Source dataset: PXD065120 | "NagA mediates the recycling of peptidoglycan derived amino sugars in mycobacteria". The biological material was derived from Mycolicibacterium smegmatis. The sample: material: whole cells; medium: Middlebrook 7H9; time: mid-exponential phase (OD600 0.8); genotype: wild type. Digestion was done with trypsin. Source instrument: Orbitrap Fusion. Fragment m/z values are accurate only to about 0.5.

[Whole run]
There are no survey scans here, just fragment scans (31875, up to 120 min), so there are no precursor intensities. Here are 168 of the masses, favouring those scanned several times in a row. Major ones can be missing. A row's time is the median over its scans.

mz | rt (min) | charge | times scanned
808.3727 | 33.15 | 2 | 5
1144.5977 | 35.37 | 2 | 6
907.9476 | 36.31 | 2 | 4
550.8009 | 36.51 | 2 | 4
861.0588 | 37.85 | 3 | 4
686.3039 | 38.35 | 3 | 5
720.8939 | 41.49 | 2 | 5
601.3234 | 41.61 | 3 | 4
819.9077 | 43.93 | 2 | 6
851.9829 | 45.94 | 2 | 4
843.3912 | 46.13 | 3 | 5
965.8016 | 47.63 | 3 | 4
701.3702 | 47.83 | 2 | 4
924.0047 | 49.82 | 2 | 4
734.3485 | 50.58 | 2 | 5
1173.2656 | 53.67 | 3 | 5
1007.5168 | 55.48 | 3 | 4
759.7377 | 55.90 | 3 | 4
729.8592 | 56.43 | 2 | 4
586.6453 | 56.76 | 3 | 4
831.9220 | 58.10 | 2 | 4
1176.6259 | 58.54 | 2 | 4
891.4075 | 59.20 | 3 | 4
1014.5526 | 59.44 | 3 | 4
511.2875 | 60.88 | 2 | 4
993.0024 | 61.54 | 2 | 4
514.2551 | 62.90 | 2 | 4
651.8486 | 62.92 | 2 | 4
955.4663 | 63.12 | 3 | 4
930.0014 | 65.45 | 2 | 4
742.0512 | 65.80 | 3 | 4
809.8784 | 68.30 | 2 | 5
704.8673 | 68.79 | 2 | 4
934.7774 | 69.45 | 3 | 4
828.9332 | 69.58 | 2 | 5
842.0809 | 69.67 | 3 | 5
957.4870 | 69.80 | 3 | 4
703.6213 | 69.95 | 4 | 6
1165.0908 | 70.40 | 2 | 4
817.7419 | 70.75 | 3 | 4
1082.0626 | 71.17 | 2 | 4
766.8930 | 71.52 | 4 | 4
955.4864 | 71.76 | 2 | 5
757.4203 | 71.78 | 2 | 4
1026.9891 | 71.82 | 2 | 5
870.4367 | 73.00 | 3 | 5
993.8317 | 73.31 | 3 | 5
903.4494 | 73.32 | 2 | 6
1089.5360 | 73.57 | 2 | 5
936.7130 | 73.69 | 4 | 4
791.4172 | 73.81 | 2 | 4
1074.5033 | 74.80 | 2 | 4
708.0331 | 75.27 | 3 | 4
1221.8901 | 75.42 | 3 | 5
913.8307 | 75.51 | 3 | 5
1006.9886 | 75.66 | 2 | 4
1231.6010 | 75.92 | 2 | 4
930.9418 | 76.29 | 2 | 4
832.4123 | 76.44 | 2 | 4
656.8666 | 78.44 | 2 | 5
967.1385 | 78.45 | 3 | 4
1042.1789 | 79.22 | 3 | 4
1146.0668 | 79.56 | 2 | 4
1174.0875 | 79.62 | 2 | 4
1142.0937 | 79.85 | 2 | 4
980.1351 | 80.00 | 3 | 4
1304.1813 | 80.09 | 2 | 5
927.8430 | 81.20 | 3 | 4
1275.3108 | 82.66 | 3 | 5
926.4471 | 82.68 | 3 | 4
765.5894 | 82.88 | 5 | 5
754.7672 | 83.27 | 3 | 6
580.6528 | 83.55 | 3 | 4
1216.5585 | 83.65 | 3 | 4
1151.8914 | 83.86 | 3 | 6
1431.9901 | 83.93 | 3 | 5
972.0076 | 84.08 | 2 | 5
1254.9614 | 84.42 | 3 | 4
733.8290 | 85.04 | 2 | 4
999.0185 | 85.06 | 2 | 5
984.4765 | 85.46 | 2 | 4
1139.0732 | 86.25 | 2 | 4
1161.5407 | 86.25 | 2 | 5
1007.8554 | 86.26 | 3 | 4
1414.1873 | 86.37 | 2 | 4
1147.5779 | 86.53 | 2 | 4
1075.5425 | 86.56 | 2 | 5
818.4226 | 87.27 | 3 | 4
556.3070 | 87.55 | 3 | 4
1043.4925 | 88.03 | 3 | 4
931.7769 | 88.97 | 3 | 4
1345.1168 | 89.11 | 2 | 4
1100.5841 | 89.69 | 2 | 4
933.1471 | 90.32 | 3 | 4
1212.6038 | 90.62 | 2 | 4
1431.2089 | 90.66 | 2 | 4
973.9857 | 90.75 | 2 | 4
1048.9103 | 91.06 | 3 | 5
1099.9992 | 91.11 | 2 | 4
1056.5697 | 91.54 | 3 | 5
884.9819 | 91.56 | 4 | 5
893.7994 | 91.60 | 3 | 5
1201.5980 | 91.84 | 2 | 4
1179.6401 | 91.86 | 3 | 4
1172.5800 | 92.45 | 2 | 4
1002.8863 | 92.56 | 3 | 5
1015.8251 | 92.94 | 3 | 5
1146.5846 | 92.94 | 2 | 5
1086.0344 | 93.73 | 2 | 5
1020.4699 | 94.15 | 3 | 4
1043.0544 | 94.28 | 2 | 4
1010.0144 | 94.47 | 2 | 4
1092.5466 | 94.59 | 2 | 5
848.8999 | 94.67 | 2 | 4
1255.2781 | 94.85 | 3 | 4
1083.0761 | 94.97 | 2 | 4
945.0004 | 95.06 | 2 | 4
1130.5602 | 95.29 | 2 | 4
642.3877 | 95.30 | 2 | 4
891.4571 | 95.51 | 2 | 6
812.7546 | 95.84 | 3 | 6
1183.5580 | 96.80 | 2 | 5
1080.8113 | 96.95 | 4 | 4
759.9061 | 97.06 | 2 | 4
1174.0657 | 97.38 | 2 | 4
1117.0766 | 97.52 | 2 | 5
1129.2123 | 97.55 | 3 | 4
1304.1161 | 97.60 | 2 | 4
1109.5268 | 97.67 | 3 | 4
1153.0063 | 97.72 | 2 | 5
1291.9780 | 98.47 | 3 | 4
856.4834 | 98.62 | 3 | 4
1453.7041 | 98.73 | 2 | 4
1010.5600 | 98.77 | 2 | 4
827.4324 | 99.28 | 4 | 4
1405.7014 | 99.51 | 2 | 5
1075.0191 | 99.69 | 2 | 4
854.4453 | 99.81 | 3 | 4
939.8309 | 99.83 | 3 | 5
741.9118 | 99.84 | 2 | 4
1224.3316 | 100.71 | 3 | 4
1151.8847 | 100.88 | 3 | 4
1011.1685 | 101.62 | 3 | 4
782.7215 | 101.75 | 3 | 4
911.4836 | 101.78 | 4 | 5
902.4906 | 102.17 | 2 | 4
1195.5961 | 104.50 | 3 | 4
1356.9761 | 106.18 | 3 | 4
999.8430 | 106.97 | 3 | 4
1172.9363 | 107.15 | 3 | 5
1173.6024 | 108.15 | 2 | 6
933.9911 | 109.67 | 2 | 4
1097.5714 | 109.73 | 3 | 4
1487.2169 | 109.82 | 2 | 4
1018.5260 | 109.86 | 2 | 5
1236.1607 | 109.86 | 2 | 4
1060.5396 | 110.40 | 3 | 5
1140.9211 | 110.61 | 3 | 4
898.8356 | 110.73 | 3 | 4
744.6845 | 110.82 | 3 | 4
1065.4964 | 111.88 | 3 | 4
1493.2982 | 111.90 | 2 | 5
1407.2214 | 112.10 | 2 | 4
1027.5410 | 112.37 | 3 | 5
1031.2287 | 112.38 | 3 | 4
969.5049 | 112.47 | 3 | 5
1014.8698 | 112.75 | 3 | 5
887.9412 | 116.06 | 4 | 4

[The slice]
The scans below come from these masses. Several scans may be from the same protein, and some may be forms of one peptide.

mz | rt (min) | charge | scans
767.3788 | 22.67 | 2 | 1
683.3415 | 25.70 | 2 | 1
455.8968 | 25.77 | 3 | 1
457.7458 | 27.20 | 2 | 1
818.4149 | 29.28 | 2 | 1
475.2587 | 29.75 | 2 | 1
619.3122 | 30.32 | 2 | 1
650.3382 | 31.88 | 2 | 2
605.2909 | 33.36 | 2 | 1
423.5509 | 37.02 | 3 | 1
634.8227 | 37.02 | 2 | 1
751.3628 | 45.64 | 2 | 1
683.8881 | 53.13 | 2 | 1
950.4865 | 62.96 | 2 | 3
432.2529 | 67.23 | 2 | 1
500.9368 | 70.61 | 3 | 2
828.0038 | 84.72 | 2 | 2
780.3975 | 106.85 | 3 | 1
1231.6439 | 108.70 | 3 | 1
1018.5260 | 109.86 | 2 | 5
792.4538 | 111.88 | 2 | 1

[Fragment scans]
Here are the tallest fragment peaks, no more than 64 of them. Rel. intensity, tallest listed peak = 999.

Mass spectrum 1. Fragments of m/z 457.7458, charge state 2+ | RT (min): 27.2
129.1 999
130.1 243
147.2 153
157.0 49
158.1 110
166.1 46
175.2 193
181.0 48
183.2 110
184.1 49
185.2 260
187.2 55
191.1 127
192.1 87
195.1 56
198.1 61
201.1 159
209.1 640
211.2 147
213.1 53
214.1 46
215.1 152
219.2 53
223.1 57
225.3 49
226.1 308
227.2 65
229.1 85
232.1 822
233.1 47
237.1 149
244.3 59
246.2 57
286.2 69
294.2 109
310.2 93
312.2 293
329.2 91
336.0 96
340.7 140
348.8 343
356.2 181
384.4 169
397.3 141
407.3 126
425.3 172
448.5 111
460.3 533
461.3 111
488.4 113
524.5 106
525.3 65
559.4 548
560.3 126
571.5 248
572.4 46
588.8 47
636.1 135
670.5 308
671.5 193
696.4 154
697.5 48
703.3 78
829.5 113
Marked peaks: 175.2 is y1+; 232.1 is y2+; 460.3 is y4+; 559.4 is y5+; 696.4 is y6+; 348.8 is y6++; 384.4 is y7++; 219.2 is b2+; 356.2 is b3+; 157.0 is y1-H2O+; 158.1 is y1-NH3+; 329.2 is y3-H2O+; 201.1 is b2-H2O+; 191.1 is a2+; 461.3 is y4+ isotope; 560.3 is y5+ isotope; 697.5 is y6+ isotope
Proposed sequence: FAHVLDGR, 99%
From: Uncharacterized protein (MSMEI_2439, I7G066)

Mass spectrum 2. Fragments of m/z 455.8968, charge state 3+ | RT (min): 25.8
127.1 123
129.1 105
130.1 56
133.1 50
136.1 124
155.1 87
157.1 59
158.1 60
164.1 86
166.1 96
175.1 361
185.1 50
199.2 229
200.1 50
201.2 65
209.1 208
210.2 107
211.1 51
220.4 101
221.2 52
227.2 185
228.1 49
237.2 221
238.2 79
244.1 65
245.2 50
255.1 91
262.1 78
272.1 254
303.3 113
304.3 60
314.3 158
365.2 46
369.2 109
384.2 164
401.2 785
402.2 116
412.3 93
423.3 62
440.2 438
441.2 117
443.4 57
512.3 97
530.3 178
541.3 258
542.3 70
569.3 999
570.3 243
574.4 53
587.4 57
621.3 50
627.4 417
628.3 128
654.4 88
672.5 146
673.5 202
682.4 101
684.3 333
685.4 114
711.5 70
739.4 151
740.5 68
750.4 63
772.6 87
Marked peaks: 175.1 is y1+; 401.2 is y3+; 201.2 is y3++; 530.3 is y4+; 627.4 is y5+; 314.3 is y5++; 684.3 is y6+; 272.1 is b2+; 369.2 is b3+; 185.1 is b3++; 440.2 is b4+; 569.3 is b5+; 682.4 is b6+; 739.4 is b7+; 157.1 is y1-H2O+; 158.1 is y1-NH3+; 384.2 is y3-NH3+; 512.3 is y4-H2O+; 255.1 is b2-NH3+; 423.3 is b4-NH3+; 129.1 is a1+; 244.1 is a2+; 412.3 is a4+; 541.3 is a5+; 402.2 is y3+ isotope; 441.2 is b4+ isotope; 570.3 is b5+ isotope; 628.3 is y5+ isotope; 685.4 is y6+ isotope; 740.5 is b7+ isotope
Proposed sequence: RDPAELGPEPER, 99%
From: Methylmalonyl-CoA mutase small subunit (mutA, A0QX35)

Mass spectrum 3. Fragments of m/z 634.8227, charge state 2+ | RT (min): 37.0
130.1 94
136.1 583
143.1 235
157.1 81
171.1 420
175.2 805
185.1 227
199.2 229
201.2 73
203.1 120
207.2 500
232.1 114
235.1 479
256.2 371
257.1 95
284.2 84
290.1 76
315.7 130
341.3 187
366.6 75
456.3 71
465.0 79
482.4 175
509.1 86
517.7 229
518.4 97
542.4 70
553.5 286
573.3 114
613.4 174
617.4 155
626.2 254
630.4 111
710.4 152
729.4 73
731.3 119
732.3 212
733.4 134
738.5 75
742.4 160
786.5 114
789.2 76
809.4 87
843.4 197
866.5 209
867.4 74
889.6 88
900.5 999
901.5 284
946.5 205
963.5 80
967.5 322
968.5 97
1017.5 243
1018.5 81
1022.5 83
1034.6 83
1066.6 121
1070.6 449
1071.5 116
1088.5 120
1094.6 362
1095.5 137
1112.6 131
Marked peaks: 175.2 is y1+; 290.1 is y2+; 630.4 is y5+; 315.7 is y5++; 963.5 is y8+; 1034.6 is y9+; 517.7 is y9++; 553.5 is y10++; 235.1 is b2+; 710.4 is b7+; 1094.6 is b10+; 157.1 is y1-H2O+; 542.4 is y4-NH3+; 613.4 is y5-NH3+; 742.4 is y6-NH3+; 946.5 is y8-NH3+; 1017.5 is y9-NH3+; 1088.5 is y10-NH3+; 207.2 is a2+; 626.2 is p-H2O++; 1018.5 is y9-NH3+ isotope; 1095.5 is b10+ isotope
Proposed sequence: YAAGFEALRDR, 99%
From: Methylmalonyl-CoA mutase small subunit (mutA, A0QX35)

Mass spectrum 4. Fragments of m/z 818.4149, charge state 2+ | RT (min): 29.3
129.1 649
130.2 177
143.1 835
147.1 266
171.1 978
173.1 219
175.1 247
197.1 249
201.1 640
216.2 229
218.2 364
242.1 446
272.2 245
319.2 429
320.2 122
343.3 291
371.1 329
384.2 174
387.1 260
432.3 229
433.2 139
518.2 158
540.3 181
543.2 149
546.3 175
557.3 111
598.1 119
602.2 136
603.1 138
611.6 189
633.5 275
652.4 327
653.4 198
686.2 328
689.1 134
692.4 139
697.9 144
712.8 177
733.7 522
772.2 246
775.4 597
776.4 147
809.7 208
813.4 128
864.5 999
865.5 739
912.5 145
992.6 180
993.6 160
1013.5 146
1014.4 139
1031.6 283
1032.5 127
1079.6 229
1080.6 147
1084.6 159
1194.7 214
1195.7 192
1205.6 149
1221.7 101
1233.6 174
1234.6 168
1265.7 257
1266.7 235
Marked peaks: 147.1 is y1+; 218.2 is y2+; 319.2 is y3+; 432.3 is y4+; 652.4 is y6+; 864.5 is y8+; 992.6 is y9+; 1079.6 is y10+; 1194.7 is y11+; 1265.7 is y12+; 633.5 is y12++; 697.9 is y13++; 733.7 is y14++; 171.1 is b2+; 242.1 is b3+; 371.1 is b4+; 557.3 is b6+; 129.1 is y1-H2O+; 201.1 is y2-NH3+; 143.1 is a2+; 343.3 is a4+; 1013.5 is a11+; 540.3 is y10++ or b6-NH3+; 809.7 is p-H2O++; 1080.6 is y10+ isotope; 1195.7 is y11+ isotope; 1266.7 is y12+ isotope
Proposed sequence: AVAEADSKPDGYLTAK, 99%
From: Methylmalonyl-CoA mutase small subunit (mutA, A0QX35)

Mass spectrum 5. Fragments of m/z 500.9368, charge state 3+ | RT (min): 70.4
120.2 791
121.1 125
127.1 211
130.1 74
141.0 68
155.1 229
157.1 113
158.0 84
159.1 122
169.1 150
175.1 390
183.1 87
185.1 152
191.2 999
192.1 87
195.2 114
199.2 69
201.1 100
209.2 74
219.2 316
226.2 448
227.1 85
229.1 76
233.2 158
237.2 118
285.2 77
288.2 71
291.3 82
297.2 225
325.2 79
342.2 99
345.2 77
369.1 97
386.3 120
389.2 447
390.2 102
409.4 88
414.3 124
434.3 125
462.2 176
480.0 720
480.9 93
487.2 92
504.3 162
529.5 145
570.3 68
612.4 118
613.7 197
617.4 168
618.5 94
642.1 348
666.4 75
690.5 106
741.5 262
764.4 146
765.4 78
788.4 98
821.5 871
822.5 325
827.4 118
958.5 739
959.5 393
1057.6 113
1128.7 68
Marked peaks: 175.1 is y1+; 288.2 is y2+; 389.2 is y3+; 195.2 is y3++; 504.3 is y4+; 617.4 is y5+; 764.4 is y6+; 821.5 is y7+; 958.5 is y8+; 480.0 is y8++; 1057.6 is y9+; 529.5 is y9++; 1128.7 is y10+; 613.7 is y11++; 409.4 is y11+++; 642.1 is y12++; 219.2 is b2+; 369.1 is b8++; 157.1 is y1-H2O+; 201.1 is b2-H2O+; 191.2 is a2+; 345.2 is a4+; 120.2 is imm. F; 390.2 is y3+ isotope; 765.4 is y6+ isotope; 822.5 is y7+ isotope; 959.5 is y8+ isotope
Proposed sequence: AFGPAVHGFLDTIR, 99%
From: Uncharacterized protein (MSMEI_2439, I7G066)

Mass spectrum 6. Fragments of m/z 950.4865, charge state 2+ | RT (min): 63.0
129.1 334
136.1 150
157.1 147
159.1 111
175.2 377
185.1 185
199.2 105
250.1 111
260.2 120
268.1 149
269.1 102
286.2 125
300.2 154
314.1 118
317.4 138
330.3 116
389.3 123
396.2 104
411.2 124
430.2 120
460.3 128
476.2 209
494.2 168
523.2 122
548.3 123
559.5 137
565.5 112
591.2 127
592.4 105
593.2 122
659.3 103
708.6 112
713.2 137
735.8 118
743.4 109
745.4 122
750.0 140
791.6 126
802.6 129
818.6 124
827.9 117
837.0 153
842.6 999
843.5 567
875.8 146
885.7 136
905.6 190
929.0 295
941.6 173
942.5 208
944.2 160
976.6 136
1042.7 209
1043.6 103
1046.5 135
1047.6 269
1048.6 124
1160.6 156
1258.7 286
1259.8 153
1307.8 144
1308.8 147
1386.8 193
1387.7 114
Marked peaks: 175.2 is y1+; 389.3 is y3+; 460.3 is y4+; 559.5 is y5+; 745.4 is y7+; 842.6 is y8+; 1042.7 is y10+; 1258.7 is y12+; 1386.8 is y14+; 157.1 is y1-H2O+; 843.5 is y8+ isotope; 1043.6 is y10+ isotope; 1259.8 is y12+ isotope; 1387.7 is y14+ isotope
Proposed sequence: IDPSTGASETVPGEVATLR, 99%
From: Uncharacterized protein (MSMEI_2439, I7G066)

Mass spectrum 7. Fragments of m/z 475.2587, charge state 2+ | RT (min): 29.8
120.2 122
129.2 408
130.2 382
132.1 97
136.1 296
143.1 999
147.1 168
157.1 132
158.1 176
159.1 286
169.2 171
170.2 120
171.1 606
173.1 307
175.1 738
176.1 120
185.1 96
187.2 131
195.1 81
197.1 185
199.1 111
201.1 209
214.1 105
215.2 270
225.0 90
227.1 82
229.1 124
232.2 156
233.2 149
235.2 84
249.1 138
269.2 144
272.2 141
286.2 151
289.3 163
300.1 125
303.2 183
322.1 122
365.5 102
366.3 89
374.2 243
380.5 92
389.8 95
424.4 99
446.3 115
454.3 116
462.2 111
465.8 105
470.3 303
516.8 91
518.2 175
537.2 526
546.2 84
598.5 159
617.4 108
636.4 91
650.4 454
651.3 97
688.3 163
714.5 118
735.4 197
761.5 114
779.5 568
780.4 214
Marked peaks: 175.1 is y1+; 303.2 is y2+; 374.2 is y3+; 537.2 is y4+; 269.2 is y4++; 650.4 is y5+; 779.5 is y6+; 171.1 is b2+; 300.1 is b3+; 157.1 is y1-H2O+; 158.1 is y1-NH3+; 286.2 is y2-NH3+; 143.1 is a2+; 272.2 is a3+; 136.1 is imm. Y; 651.3 is y5+ isotope; 780.4 is y6+ isotope
Proposed sequence: AVEIYAQR, 99%
From: Acyl-CoA dehydrogenase, type 2, C-terminal domain protein (MSMEI_2032, I7FI95)

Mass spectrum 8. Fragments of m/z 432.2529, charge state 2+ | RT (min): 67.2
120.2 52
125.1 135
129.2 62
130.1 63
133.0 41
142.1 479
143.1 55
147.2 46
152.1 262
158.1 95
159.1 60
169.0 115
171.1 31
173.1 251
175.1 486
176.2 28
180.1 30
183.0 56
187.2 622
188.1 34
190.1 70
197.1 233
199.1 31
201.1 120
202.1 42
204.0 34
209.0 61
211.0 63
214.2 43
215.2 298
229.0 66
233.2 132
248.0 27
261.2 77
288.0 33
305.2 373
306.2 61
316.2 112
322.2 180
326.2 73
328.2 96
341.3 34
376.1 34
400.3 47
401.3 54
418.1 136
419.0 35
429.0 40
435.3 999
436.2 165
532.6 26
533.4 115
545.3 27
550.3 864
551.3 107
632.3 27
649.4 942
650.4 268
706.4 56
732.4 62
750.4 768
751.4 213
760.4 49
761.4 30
Marked peaks: 175.1 is y1+; 322.2 is y2+; 435.3 is y3+; 550.3 is y4+; 649.4 is y5+; 750.4 is y6+; 215.2 is b2+; 158.1 is y1-NH3+; 305.2 is y2-NH3+; 316.2 is y5-H2O++; 732.4 is y6-H2O+; 197.1 is b2-H2O+; 187.2 is a2+; 401.3 is a4+; 120.2 is imm. F; 436.2 is y3+ isotope; 551.3 is y4+ isotope; 650.4 is y5+ isotope; 751.4 is y6+ isotope
Proposed sequence: LTVDLFR, 50%; or ITVDLFR, 50%
Leucine and isoleucine cannot be told apart here.
From: Uncharacterized protein (MSMEI_2439, I7G066)

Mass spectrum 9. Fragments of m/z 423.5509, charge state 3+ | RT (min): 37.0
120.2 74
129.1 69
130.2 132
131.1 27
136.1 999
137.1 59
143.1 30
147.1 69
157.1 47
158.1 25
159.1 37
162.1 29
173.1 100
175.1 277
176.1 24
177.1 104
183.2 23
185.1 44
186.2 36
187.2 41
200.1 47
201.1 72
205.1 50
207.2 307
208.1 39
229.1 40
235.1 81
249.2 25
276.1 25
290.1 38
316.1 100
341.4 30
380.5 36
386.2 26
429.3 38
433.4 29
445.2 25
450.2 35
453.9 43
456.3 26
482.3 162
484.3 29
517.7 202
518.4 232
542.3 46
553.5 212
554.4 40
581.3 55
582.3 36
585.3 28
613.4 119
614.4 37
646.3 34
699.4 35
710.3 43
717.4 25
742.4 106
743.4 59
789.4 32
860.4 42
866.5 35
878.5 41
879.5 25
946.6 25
Same neutral mass as scan 3, in a different charge state and at about the same time. Shared peaks include that scan's b2+, b7+, y1+, y2+, y9++ and y10++.
Marked peaks: 175.1 is y1+; 290.1 is y2+; 453.9 is y7++; 482.3 is y8++; 517.7 is y9++; 553.5 is y10++; 235.1 is b2+; 710.3 is b7+; 613.4 is y5-NH3+; 742.4 is y6-NH3+; 207.2 is a2+; 316.1 is y5++ or y8-H2O+++; 120.2 is imm. F; 136.1 is imm. Y; 614.4 is y5-NH3+ isotope; 743.4 is y6-NH3+ isotope
Proposed sequence: YAAGFEALRDR, 99%
From: Methylmalonyl-CoA mutase small subunit (mutA, A0QX35)

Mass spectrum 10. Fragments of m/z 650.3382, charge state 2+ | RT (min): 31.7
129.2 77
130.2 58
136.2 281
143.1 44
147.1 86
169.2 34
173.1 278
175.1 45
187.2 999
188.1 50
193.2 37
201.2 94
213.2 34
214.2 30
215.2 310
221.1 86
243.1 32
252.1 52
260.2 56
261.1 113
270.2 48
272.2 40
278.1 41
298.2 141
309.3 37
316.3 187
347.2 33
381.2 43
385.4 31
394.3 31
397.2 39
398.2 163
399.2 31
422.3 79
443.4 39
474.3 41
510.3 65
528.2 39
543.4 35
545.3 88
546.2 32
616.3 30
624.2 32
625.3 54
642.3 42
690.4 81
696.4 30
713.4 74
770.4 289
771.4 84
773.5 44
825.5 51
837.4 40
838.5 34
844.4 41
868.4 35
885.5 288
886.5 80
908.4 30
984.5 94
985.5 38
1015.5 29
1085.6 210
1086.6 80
Marked peaks: 147.1 is y1+; 261.1 is y2+; 398.2 is y3+; 545.3 is y4+; 616.3 is y5+; 713.4 is y6+; 770.4 is y7+; 885.5 is y8+; 984.5 is y9+; 1085.6 is y10+; 543.4 is y10++; 215.2 is b2+; 316.3 is b3+; 129.2 is y1-H2O+; 243.1 is y2-H2O+; 381.2 is y3-NH3+; 528.2 is y4-NH3+; 696.4 is y6-NH3+; 868.4 is y8-NH3+; 298.2 is b3-H2O+; 397.2 is b4-H2O+; 187.2 is a2+; 399.2 is y3+ isotope; 546.2 is y4+ isotope; 771.4 is y7+ isotope; 886.5 is y8+ isotope; 985.5 is y9+ isotope; 1086.6 is y10+ isotope
Proposed sequence: TITVDGPAFHNK, 99%
From: Methylmalonyl-CoA mutase small subunit (mutA, A0QX35)

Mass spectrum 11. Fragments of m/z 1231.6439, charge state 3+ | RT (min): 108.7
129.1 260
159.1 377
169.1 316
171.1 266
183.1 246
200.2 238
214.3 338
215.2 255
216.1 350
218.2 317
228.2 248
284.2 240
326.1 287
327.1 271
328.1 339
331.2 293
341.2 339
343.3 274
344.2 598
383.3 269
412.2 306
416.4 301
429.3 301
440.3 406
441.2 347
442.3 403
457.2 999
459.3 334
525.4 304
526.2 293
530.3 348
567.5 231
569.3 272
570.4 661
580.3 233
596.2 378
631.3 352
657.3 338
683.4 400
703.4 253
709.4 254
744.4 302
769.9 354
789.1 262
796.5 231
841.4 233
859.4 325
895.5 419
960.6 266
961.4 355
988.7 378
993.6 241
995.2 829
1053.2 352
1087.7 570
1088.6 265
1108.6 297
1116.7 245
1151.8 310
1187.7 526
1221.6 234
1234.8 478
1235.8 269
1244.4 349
Marked peaks: 218.2 is y2+; 331.2 is y3+; 459.3 is y4+; 530.3 is y5+; 631.3 is y6+; 744.4 is y7+; 859.4 is y8+; 988.7 is y9+; 1087.7 is y10+; 1234.8 is y11+; 895.5 is y17++; 1151.8 is y22++; 216.1 is b2+; 344.2 is b3+; 457.2 is b4+; 570.4 is b5+; 683.4 is b6+; 796.5 is b7+; 789.1 is b14++; 129.1 is y1-H2O+; 200.2 is y2-H2O+; 841.4 is y8-H2O+; 326.1 is b3-H2O+; 1221.6 is b23-H2O++ or b23-NH3++; 159.1 is imm. W; 1088.6 is y10+ isotope; 1235.8 is y11+ isotope
Proposed sequence: NTQLLLLEESHIGQVLDPAGGSWFVEDLTAQLAK, 99%
From: Methylmalonyl-CoA mutase small subunit (mutA, A0QX35)

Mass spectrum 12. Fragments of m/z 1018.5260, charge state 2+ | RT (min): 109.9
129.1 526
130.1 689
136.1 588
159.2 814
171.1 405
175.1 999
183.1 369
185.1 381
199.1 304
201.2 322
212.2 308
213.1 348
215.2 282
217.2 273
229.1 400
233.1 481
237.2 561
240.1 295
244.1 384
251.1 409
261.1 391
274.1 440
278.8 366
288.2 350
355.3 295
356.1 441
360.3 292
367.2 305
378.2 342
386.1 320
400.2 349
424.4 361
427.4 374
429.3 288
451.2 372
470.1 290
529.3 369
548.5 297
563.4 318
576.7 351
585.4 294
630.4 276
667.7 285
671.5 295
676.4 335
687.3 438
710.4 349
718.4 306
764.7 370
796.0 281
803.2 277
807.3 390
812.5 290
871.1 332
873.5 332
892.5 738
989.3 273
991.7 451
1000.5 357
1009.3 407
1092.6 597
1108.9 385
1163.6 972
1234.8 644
Marked peaks: 175.1 is y1+; 288.2 is y2+; 451.2 is y3+; 892.5 is y8+; 991.7 is y9+; 1092.6 is y10+; 1163.6 is y11+; 1234.8 is y12+; 129.1 is b2+; 873.5 is b9+; 356.1 is b5-H2O+; 671.5 is b7-H2O+; 1009.3 is p-H2O++; 136.1 is imm. Y; 159.2 is imm. W
Proposed sequence: GASASWELAATVAAAVEYLR, 90%
From: Methylmalonyl-CoA mutase small subunit (mutA, A0QX35)

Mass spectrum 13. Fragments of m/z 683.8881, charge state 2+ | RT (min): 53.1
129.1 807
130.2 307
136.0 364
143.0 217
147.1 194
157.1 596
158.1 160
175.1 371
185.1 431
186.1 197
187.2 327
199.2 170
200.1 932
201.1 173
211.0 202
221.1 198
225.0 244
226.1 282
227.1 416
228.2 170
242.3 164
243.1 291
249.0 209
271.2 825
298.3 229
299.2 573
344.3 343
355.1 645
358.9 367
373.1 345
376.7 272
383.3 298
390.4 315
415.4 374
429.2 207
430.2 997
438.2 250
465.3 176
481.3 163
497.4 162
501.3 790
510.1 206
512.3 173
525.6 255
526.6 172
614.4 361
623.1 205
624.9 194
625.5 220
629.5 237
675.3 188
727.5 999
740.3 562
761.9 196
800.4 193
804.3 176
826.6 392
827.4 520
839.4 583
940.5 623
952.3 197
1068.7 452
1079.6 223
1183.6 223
Marked peaks: 147.1 is y1+; 373.1 is y3+; 430.2 is y4+; 501.3 is y5+; 614.4 is y6+; 727.5 is y7+; 826.6 is y8+; 940.5 is y9+; 1068.7 is y10+; 143.0 is b2+; 200.1 is b3+; 299.2 is b4+; 129.1 is y1-H2O+; 271.2 is a4+
Proposed sequence: AAGVQNVLLAGPEK, 99%
From: Methylmalonyl-CoA mutase small subunit (mutA, A0QX35)

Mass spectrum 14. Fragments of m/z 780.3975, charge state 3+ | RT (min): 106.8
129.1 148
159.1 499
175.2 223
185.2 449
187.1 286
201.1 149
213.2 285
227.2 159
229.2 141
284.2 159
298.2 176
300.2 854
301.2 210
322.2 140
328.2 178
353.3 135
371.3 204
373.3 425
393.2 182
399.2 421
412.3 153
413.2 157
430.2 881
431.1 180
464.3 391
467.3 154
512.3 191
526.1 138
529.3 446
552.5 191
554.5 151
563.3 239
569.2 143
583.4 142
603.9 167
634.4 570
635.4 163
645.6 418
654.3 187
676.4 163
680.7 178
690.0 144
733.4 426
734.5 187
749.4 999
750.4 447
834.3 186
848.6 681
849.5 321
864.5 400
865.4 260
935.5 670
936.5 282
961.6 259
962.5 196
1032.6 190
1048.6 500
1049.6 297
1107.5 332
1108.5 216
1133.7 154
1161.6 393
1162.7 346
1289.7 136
Marked peaks: 175.2 is y1+; 322.2 is y2+; 393.2 is y3+; 464.3 is y4+; 563.3 is y5+; 634.4 is y6+; 749.4 is y7+; 848.6 is y8+; 961.6 is y9+; 1032.6 is y10+; 1133.7 is y11+; 187.1 is b2+; 373.3 is b3+; 834.3 is b8+; 935.5 is b9+; 1107.5 is b11+; 554.5 is b11++; 603.9 is b12++; 654.3 is b13++; 690.0 is b14++; 1289.7 is b13-H2O+; 159.1 is imm. W; 635.4 is y6+ isotope; 750.4 is y7+ isotope; 849.5 is y8+ isotope; 936.5 is b9+ isotope; 962.5 is y9+ isotope; 1108.5 is b11+ isotope
Proposed sequence: DAWAGHPVTGDVTALVDAVAAFR, 99%
From: Adenosylcobinamide kinase (cobU, I7FGU2)

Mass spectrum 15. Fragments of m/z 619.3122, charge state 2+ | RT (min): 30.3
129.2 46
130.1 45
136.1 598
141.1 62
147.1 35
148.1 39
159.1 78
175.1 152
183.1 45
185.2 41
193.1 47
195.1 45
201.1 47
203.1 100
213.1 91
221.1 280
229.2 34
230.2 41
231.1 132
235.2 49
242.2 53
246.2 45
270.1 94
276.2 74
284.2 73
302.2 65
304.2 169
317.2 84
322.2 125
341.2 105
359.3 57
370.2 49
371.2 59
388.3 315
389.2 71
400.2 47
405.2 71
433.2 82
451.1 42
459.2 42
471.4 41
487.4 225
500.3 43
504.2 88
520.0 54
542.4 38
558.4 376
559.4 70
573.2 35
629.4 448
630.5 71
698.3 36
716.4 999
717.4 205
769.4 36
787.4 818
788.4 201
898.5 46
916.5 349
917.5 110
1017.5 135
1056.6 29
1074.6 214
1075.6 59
Marked peaks: 175.1 is y1+; 246.2 is y2+; 317.2 is y3+; 388.3 is y4+; 487.4 is y5+; 558.4 is y6+; 629.4 is y7+; 716.4 is y8+; 787.4 is y9+; 916.5 is y10+; 1017.5 is y11+; 1074.6 is y12+; 221.1 is b2+; 322.2 is b3+; 451.1 is b4+; 229.2 is y2-NH3+; 370.2 is y4-H2O+; 371.2 is y4-NH3+; 698.3 is y8-H2O+; 769.4 is y9-H2O+; 898.5 is y10-H2O+; 1056.6 is y12-H2O+; 203.1 is b2-H2O+; 304.2 is b3-H2O+; 433.2 is b4-H2O+; 504.2 is b5-H2O+; 193.1 is a2+; 389.2 is y4+ isotope; 559.4 is y6+ isotope; 630.5 is y7+ isotope; 717.4 is y8+ isotope; 788.4 is y9+ isotope; 917.5 is y10+ isotope; 1075.6 is y12+ isotope
Proposed sequence: YGTEASAAVAAAR, 99%
From: Methylmalonyl-CoA mutase small subunit (mutA, A0QX35)

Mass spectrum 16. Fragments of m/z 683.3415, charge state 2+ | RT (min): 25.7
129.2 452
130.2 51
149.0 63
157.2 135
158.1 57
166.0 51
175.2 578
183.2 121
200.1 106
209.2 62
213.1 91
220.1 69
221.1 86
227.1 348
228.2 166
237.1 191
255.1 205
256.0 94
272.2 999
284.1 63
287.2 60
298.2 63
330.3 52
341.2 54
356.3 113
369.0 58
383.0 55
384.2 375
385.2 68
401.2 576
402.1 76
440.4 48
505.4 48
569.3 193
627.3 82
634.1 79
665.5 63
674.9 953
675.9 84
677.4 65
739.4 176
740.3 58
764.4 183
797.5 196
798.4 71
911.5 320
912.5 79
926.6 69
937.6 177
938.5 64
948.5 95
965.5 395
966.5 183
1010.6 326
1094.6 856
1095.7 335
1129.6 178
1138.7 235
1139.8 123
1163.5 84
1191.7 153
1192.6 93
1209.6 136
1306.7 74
The same neutral mass as scan 2, at another charge and at about the same time. Recurring here: that scan's b2+, b4+, b5+, b7+, y1+, y3+ and y5+.
Marked peaks: 175.2 is y1+; 401.2 is y3+; 627.3 is y5+; 797.5 is y7+; 926.6 is y8+; 1094.6 is y10+; 1209.6 is y11+; 272.2 is b2+; 440.4 is b4+; 569.3 is b5+; 739.4 is b7+; 965.5 is b9+; 1191.7 is b11+; 157.2 is y1-H2O+; 287.2 is y2-NH3+; 384.2 is y3-NH3+; 255.1 is b2-NH3+; 665.5 is b6-NH3+; 948.5 is b9-NH3+; 129.2 is a1+; 341.2 is a3+; 937.6 is a9+; 385.2 is y3-NH3+ isotope; 402.1 is y3+ isotope; 740.3 is b7+ isotope; 798.4 is y7+ isotope; 966.5 is b9+ isotope; 1095.7 is y10+ isotope
Proposed sequence: RDPAELGPEPER, 99%
From: Methylmalonyl-CoA mutase small subunit (mutA, A0QX35)

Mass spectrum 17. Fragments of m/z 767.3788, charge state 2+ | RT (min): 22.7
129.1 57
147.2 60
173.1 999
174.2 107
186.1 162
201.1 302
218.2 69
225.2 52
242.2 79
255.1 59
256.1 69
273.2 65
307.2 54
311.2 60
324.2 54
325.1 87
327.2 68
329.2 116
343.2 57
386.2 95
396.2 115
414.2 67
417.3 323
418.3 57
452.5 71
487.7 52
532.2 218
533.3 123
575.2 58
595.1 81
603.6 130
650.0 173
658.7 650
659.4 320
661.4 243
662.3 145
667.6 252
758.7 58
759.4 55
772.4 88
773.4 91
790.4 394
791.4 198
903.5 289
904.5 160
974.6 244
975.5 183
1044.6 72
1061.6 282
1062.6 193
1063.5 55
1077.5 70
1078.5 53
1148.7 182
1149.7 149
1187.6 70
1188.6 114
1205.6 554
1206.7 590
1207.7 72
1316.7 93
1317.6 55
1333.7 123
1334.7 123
Marked peaks: 147.2 is y1+; 417.3 is y3+; 532.2 is y4+; 661.4 is y5+; 790.4 is y6+; 903.5 is y7+; 452.5 is y7++; 974.6 is y8+; 487.7 is y8++; 1061.6 is y9+; 1148.7 is y10+; 1205.6 is y11+; 603.6 is y11++; 1333.7 is y12+; 667.6 is y12++; 201.1 is b2+; 329.2 is b3+; 386.2 is b4+; 129.1 is y1-H2O+; 772.4 is y6-H2O+; 773.4 is y6-NH3+; 1044.6 is y9-NH3+; 1187.6 is y11-H2O+; 1188.6 is y11-NH3+; 1316.7 is y12-NH3+; 311.2 is b3-H2O+; 173.1 is a2+; 418.3 is y3+ isotope; 791.4 is y6+ isotope; 904.5 is y7+ isotope; 975.5 is y8+ isotope; 1062.6 is y9+ isotope; 1149.7 is y10+ isotope; 1317.6 is y12-NH3+ isotope; 1334.7 is y12+ isotope
Proposed sequence: SLQGSSAIEEDRNK, 99%
From: Methylmalonyl-CoA mutase small subunit (mutA, A0QX35)

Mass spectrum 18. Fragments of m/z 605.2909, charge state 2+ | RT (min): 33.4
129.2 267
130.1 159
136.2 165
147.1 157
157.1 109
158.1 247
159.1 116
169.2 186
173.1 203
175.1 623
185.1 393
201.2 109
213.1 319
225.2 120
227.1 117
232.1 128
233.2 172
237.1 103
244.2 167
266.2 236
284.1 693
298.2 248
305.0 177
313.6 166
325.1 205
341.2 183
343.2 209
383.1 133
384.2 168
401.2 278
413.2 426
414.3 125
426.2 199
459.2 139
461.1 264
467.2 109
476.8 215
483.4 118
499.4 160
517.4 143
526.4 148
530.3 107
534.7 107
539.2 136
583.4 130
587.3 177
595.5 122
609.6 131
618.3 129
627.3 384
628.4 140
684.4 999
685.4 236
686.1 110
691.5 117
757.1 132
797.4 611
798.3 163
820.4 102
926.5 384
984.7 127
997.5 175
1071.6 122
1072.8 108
Relative to scan 16, the neutral mass is about 156.10 Da lighter. Shared peaks include that scan's y1+, y3+, y5+, y7+ and y8+. Shifted by that mass: scan 16's b4+ to 284.1 (b3+ here), b5+ to 413.2 (b4+ here), b7+ to 583.4 (b6+ here).
Marked peaks: 175.1 is y1+; 401.2 is y3+; 530.3 is y4+; 627.3 is y5+; 684.4 is y6+; 797.4 is y7+; 926.5 is y8+; 997.5 is y9+; 499.4 is y9++; 213.1 is b2+; 284.1 is b3+; 413.2 is b4+; 526.4 is b5+; 583.4 is b6+; 158.1 is y1-NH3+; 384.2 is y3-NH3+; 266.2 is b3-H2O+; 185.1 is a2+; 414.3 is b4+ isotope; 628.4 is y5+ isotope; 685.4 is y6+ isotope; 798.3 is y7+ isotope
Proposed sequence: DPAELGPEPER, 99%
From: Methylmalonyl-CoA mutase small subunit (mutA, A0QX35)

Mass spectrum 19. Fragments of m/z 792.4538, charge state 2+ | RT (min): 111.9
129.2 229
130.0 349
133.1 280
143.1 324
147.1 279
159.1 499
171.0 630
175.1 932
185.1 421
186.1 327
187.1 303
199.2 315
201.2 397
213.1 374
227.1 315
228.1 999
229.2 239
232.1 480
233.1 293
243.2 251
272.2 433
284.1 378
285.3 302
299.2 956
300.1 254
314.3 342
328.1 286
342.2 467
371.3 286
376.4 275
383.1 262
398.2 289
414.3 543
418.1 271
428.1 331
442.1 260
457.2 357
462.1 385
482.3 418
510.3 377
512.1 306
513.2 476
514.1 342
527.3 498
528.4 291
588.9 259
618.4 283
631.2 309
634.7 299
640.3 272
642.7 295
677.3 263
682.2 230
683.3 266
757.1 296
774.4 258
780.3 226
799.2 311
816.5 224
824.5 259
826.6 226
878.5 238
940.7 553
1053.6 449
Marked peaks: 147.1 is y2+; 418.1 is y5+; 228.1 is b2+; 299.2 is b3+; 398.2 is b4+; 527.3 is b5+; 826.6 is b8+; 940.7 is b9+; 1053.6 is b10+; 129.2 is y2-H2O+; 243.2 is y3-NH3+; 510.3 is b5-NH3+
Proposed sequence: INAVEVLSNLLTGLGA, 99%
From: Methylmalonyl-CoA mutase small subunit (mutA, A0QX35)

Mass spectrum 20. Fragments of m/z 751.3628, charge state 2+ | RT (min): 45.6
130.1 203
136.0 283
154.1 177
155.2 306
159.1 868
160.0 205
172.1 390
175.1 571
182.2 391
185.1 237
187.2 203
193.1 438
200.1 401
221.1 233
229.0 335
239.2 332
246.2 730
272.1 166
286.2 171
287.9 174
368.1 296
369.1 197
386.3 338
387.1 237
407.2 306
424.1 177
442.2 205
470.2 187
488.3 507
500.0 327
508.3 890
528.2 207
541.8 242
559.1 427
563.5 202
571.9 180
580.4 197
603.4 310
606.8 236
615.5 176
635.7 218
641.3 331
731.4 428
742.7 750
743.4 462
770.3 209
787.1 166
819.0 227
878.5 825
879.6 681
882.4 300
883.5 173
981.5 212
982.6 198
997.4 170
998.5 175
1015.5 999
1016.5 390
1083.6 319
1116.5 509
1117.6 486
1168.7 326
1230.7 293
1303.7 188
Marked peaks: 175.1 is y1+; 246.2 is y2+; 488.3 is y4+; 603.4 is y5+; 731.4 is y6+; 878.5 is y7+; 1015.5 is y8+; 508.3 is y8++; 1116.5 is y9+; 559.1 is y9++; 200.1 is b2+; 998.5 is y8-NH3+; 182.2 is b2-H2O+; 368.1 is b3-H2O+; 470.2 is b4-NH3+; 172.1 is a2+; 386.3 is b3+ or b6++; 997.4 is b8-NH3+ or y8-H2O+; 742.7 is p-H2O++; 159.1 is imm. W; 1016.5 is y8+ isotope
Proposed sequence: QAWTHFQDIEAR, 99%
From: Methylmalonyl-CoA mutase small subunit (mutA, A0QX35)

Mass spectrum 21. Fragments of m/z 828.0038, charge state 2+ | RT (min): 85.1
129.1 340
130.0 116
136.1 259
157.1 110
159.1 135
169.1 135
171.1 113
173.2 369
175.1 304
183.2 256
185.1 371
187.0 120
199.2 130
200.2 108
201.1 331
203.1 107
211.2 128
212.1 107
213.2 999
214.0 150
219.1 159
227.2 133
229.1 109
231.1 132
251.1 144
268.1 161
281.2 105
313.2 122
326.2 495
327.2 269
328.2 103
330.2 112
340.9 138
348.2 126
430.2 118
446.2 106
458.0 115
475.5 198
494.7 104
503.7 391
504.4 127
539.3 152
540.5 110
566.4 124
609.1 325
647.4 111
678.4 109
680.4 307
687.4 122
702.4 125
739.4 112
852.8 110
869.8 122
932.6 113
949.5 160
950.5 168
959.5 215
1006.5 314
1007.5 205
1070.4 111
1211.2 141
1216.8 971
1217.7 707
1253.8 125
Marked peaks: 175.1 is y1+; 539.3 is y4+; 739.4 is y6+; 949.5 is y8+; 475.5 is y8++; 1006.5 is y9+; 503.7 is y9++; 1216.8 is y11+; 609.1 is y11++; 213.2 is b2+; 326.2 is b3+; 1253.8 is b12+; 157.1 is y1-H2O+; 185.1 is a2+; 1007.5 is y9+ isotope; 1217.7 is y11+ isotope
Proposed sequence: VLLLPLGPLAEHNIR, 99%
From: Methylmalonyl-CoA mutase small subunit (mutA, A0QX35)

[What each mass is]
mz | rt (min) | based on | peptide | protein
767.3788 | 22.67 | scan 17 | SLQGSSAIEEDRNK | mutA
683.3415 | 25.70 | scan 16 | RDPAELGPEPER | mutA
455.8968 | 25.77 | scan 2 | RDPAELGPEPER | mutA
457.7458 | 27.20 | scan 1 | FAHVLDGR | Uncharacterized protein (I7G066)
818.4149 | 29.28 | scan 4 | AVAEADSKPDGYLTAK | mutA
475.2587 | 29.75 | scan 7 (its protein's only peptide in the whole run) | AVEIYAQR | Acyl-CoA dehydrogenase, type 2, C-terminal domain protein (I7FI95) (rests on one peptide)
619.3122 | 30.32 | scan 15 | YGTEASAAVAAAR | mutA
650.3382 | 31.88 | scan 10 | TITVDGPAFHNK | mutA
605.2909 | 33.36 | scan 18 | DPAELGPEPER | mutA
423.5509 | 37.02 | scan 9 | YAAGFEALRDR | mutA
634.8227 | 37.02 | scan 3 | YAAGFEALRDR | mutA
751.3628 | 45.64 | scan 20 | QAWTHFQDIEAR | mutA
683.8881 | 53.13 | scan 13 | AAGVQNVLLAGPEK | mutA
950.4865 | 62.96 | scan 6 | IDPSTGASETVPGEVATLR | Uncharacterized protein (I7G066)
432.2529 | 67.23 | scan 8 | LTVDLFR (I or L uncertain) | Uncharacterized protein (I7G066)
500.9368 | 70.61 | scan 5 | AFGPAVHGFLDTIR | Uncharacterized protein (I7G066)
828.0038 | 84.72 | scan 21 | VLLLPLGPLAEHNIR | mutA
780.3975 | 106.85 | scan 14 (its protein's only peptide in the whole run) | DAWAGHPVTGDVTALVDAVAAFR | cobU (rests on one peptide)
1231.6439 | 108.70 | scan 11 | NTQLLLLEESHIGQVLDPAGGSWFVEDLTAQLAK | mutA
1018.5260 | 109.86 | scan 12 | GASASWELAATVAAAVEYLR | mutA
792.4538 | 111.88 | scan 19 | INAVEVLSNLLTGLGA | mutA

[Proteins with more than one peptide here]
- Scans 1, 5, 6 and 8: 4 peptides of Uncharacterized protein (MSMEI_2439, I7G066). These scans cover residues 13-19, 114-132, 251-264 and 390-397 of its 407 residues.
- Scans 2, 3, 4, 9, 10, 11, 12, 13, 15, 16, 17, 18, 19, 20 and 21: 13 peptides of Methylmalonyl-CoA mutase small subunit (mutA, A0QX35). These scans cover residues 2-15, 30-41, 224-255, 375-420, 479-489, 503-517 and 565-623 of its 623 residues.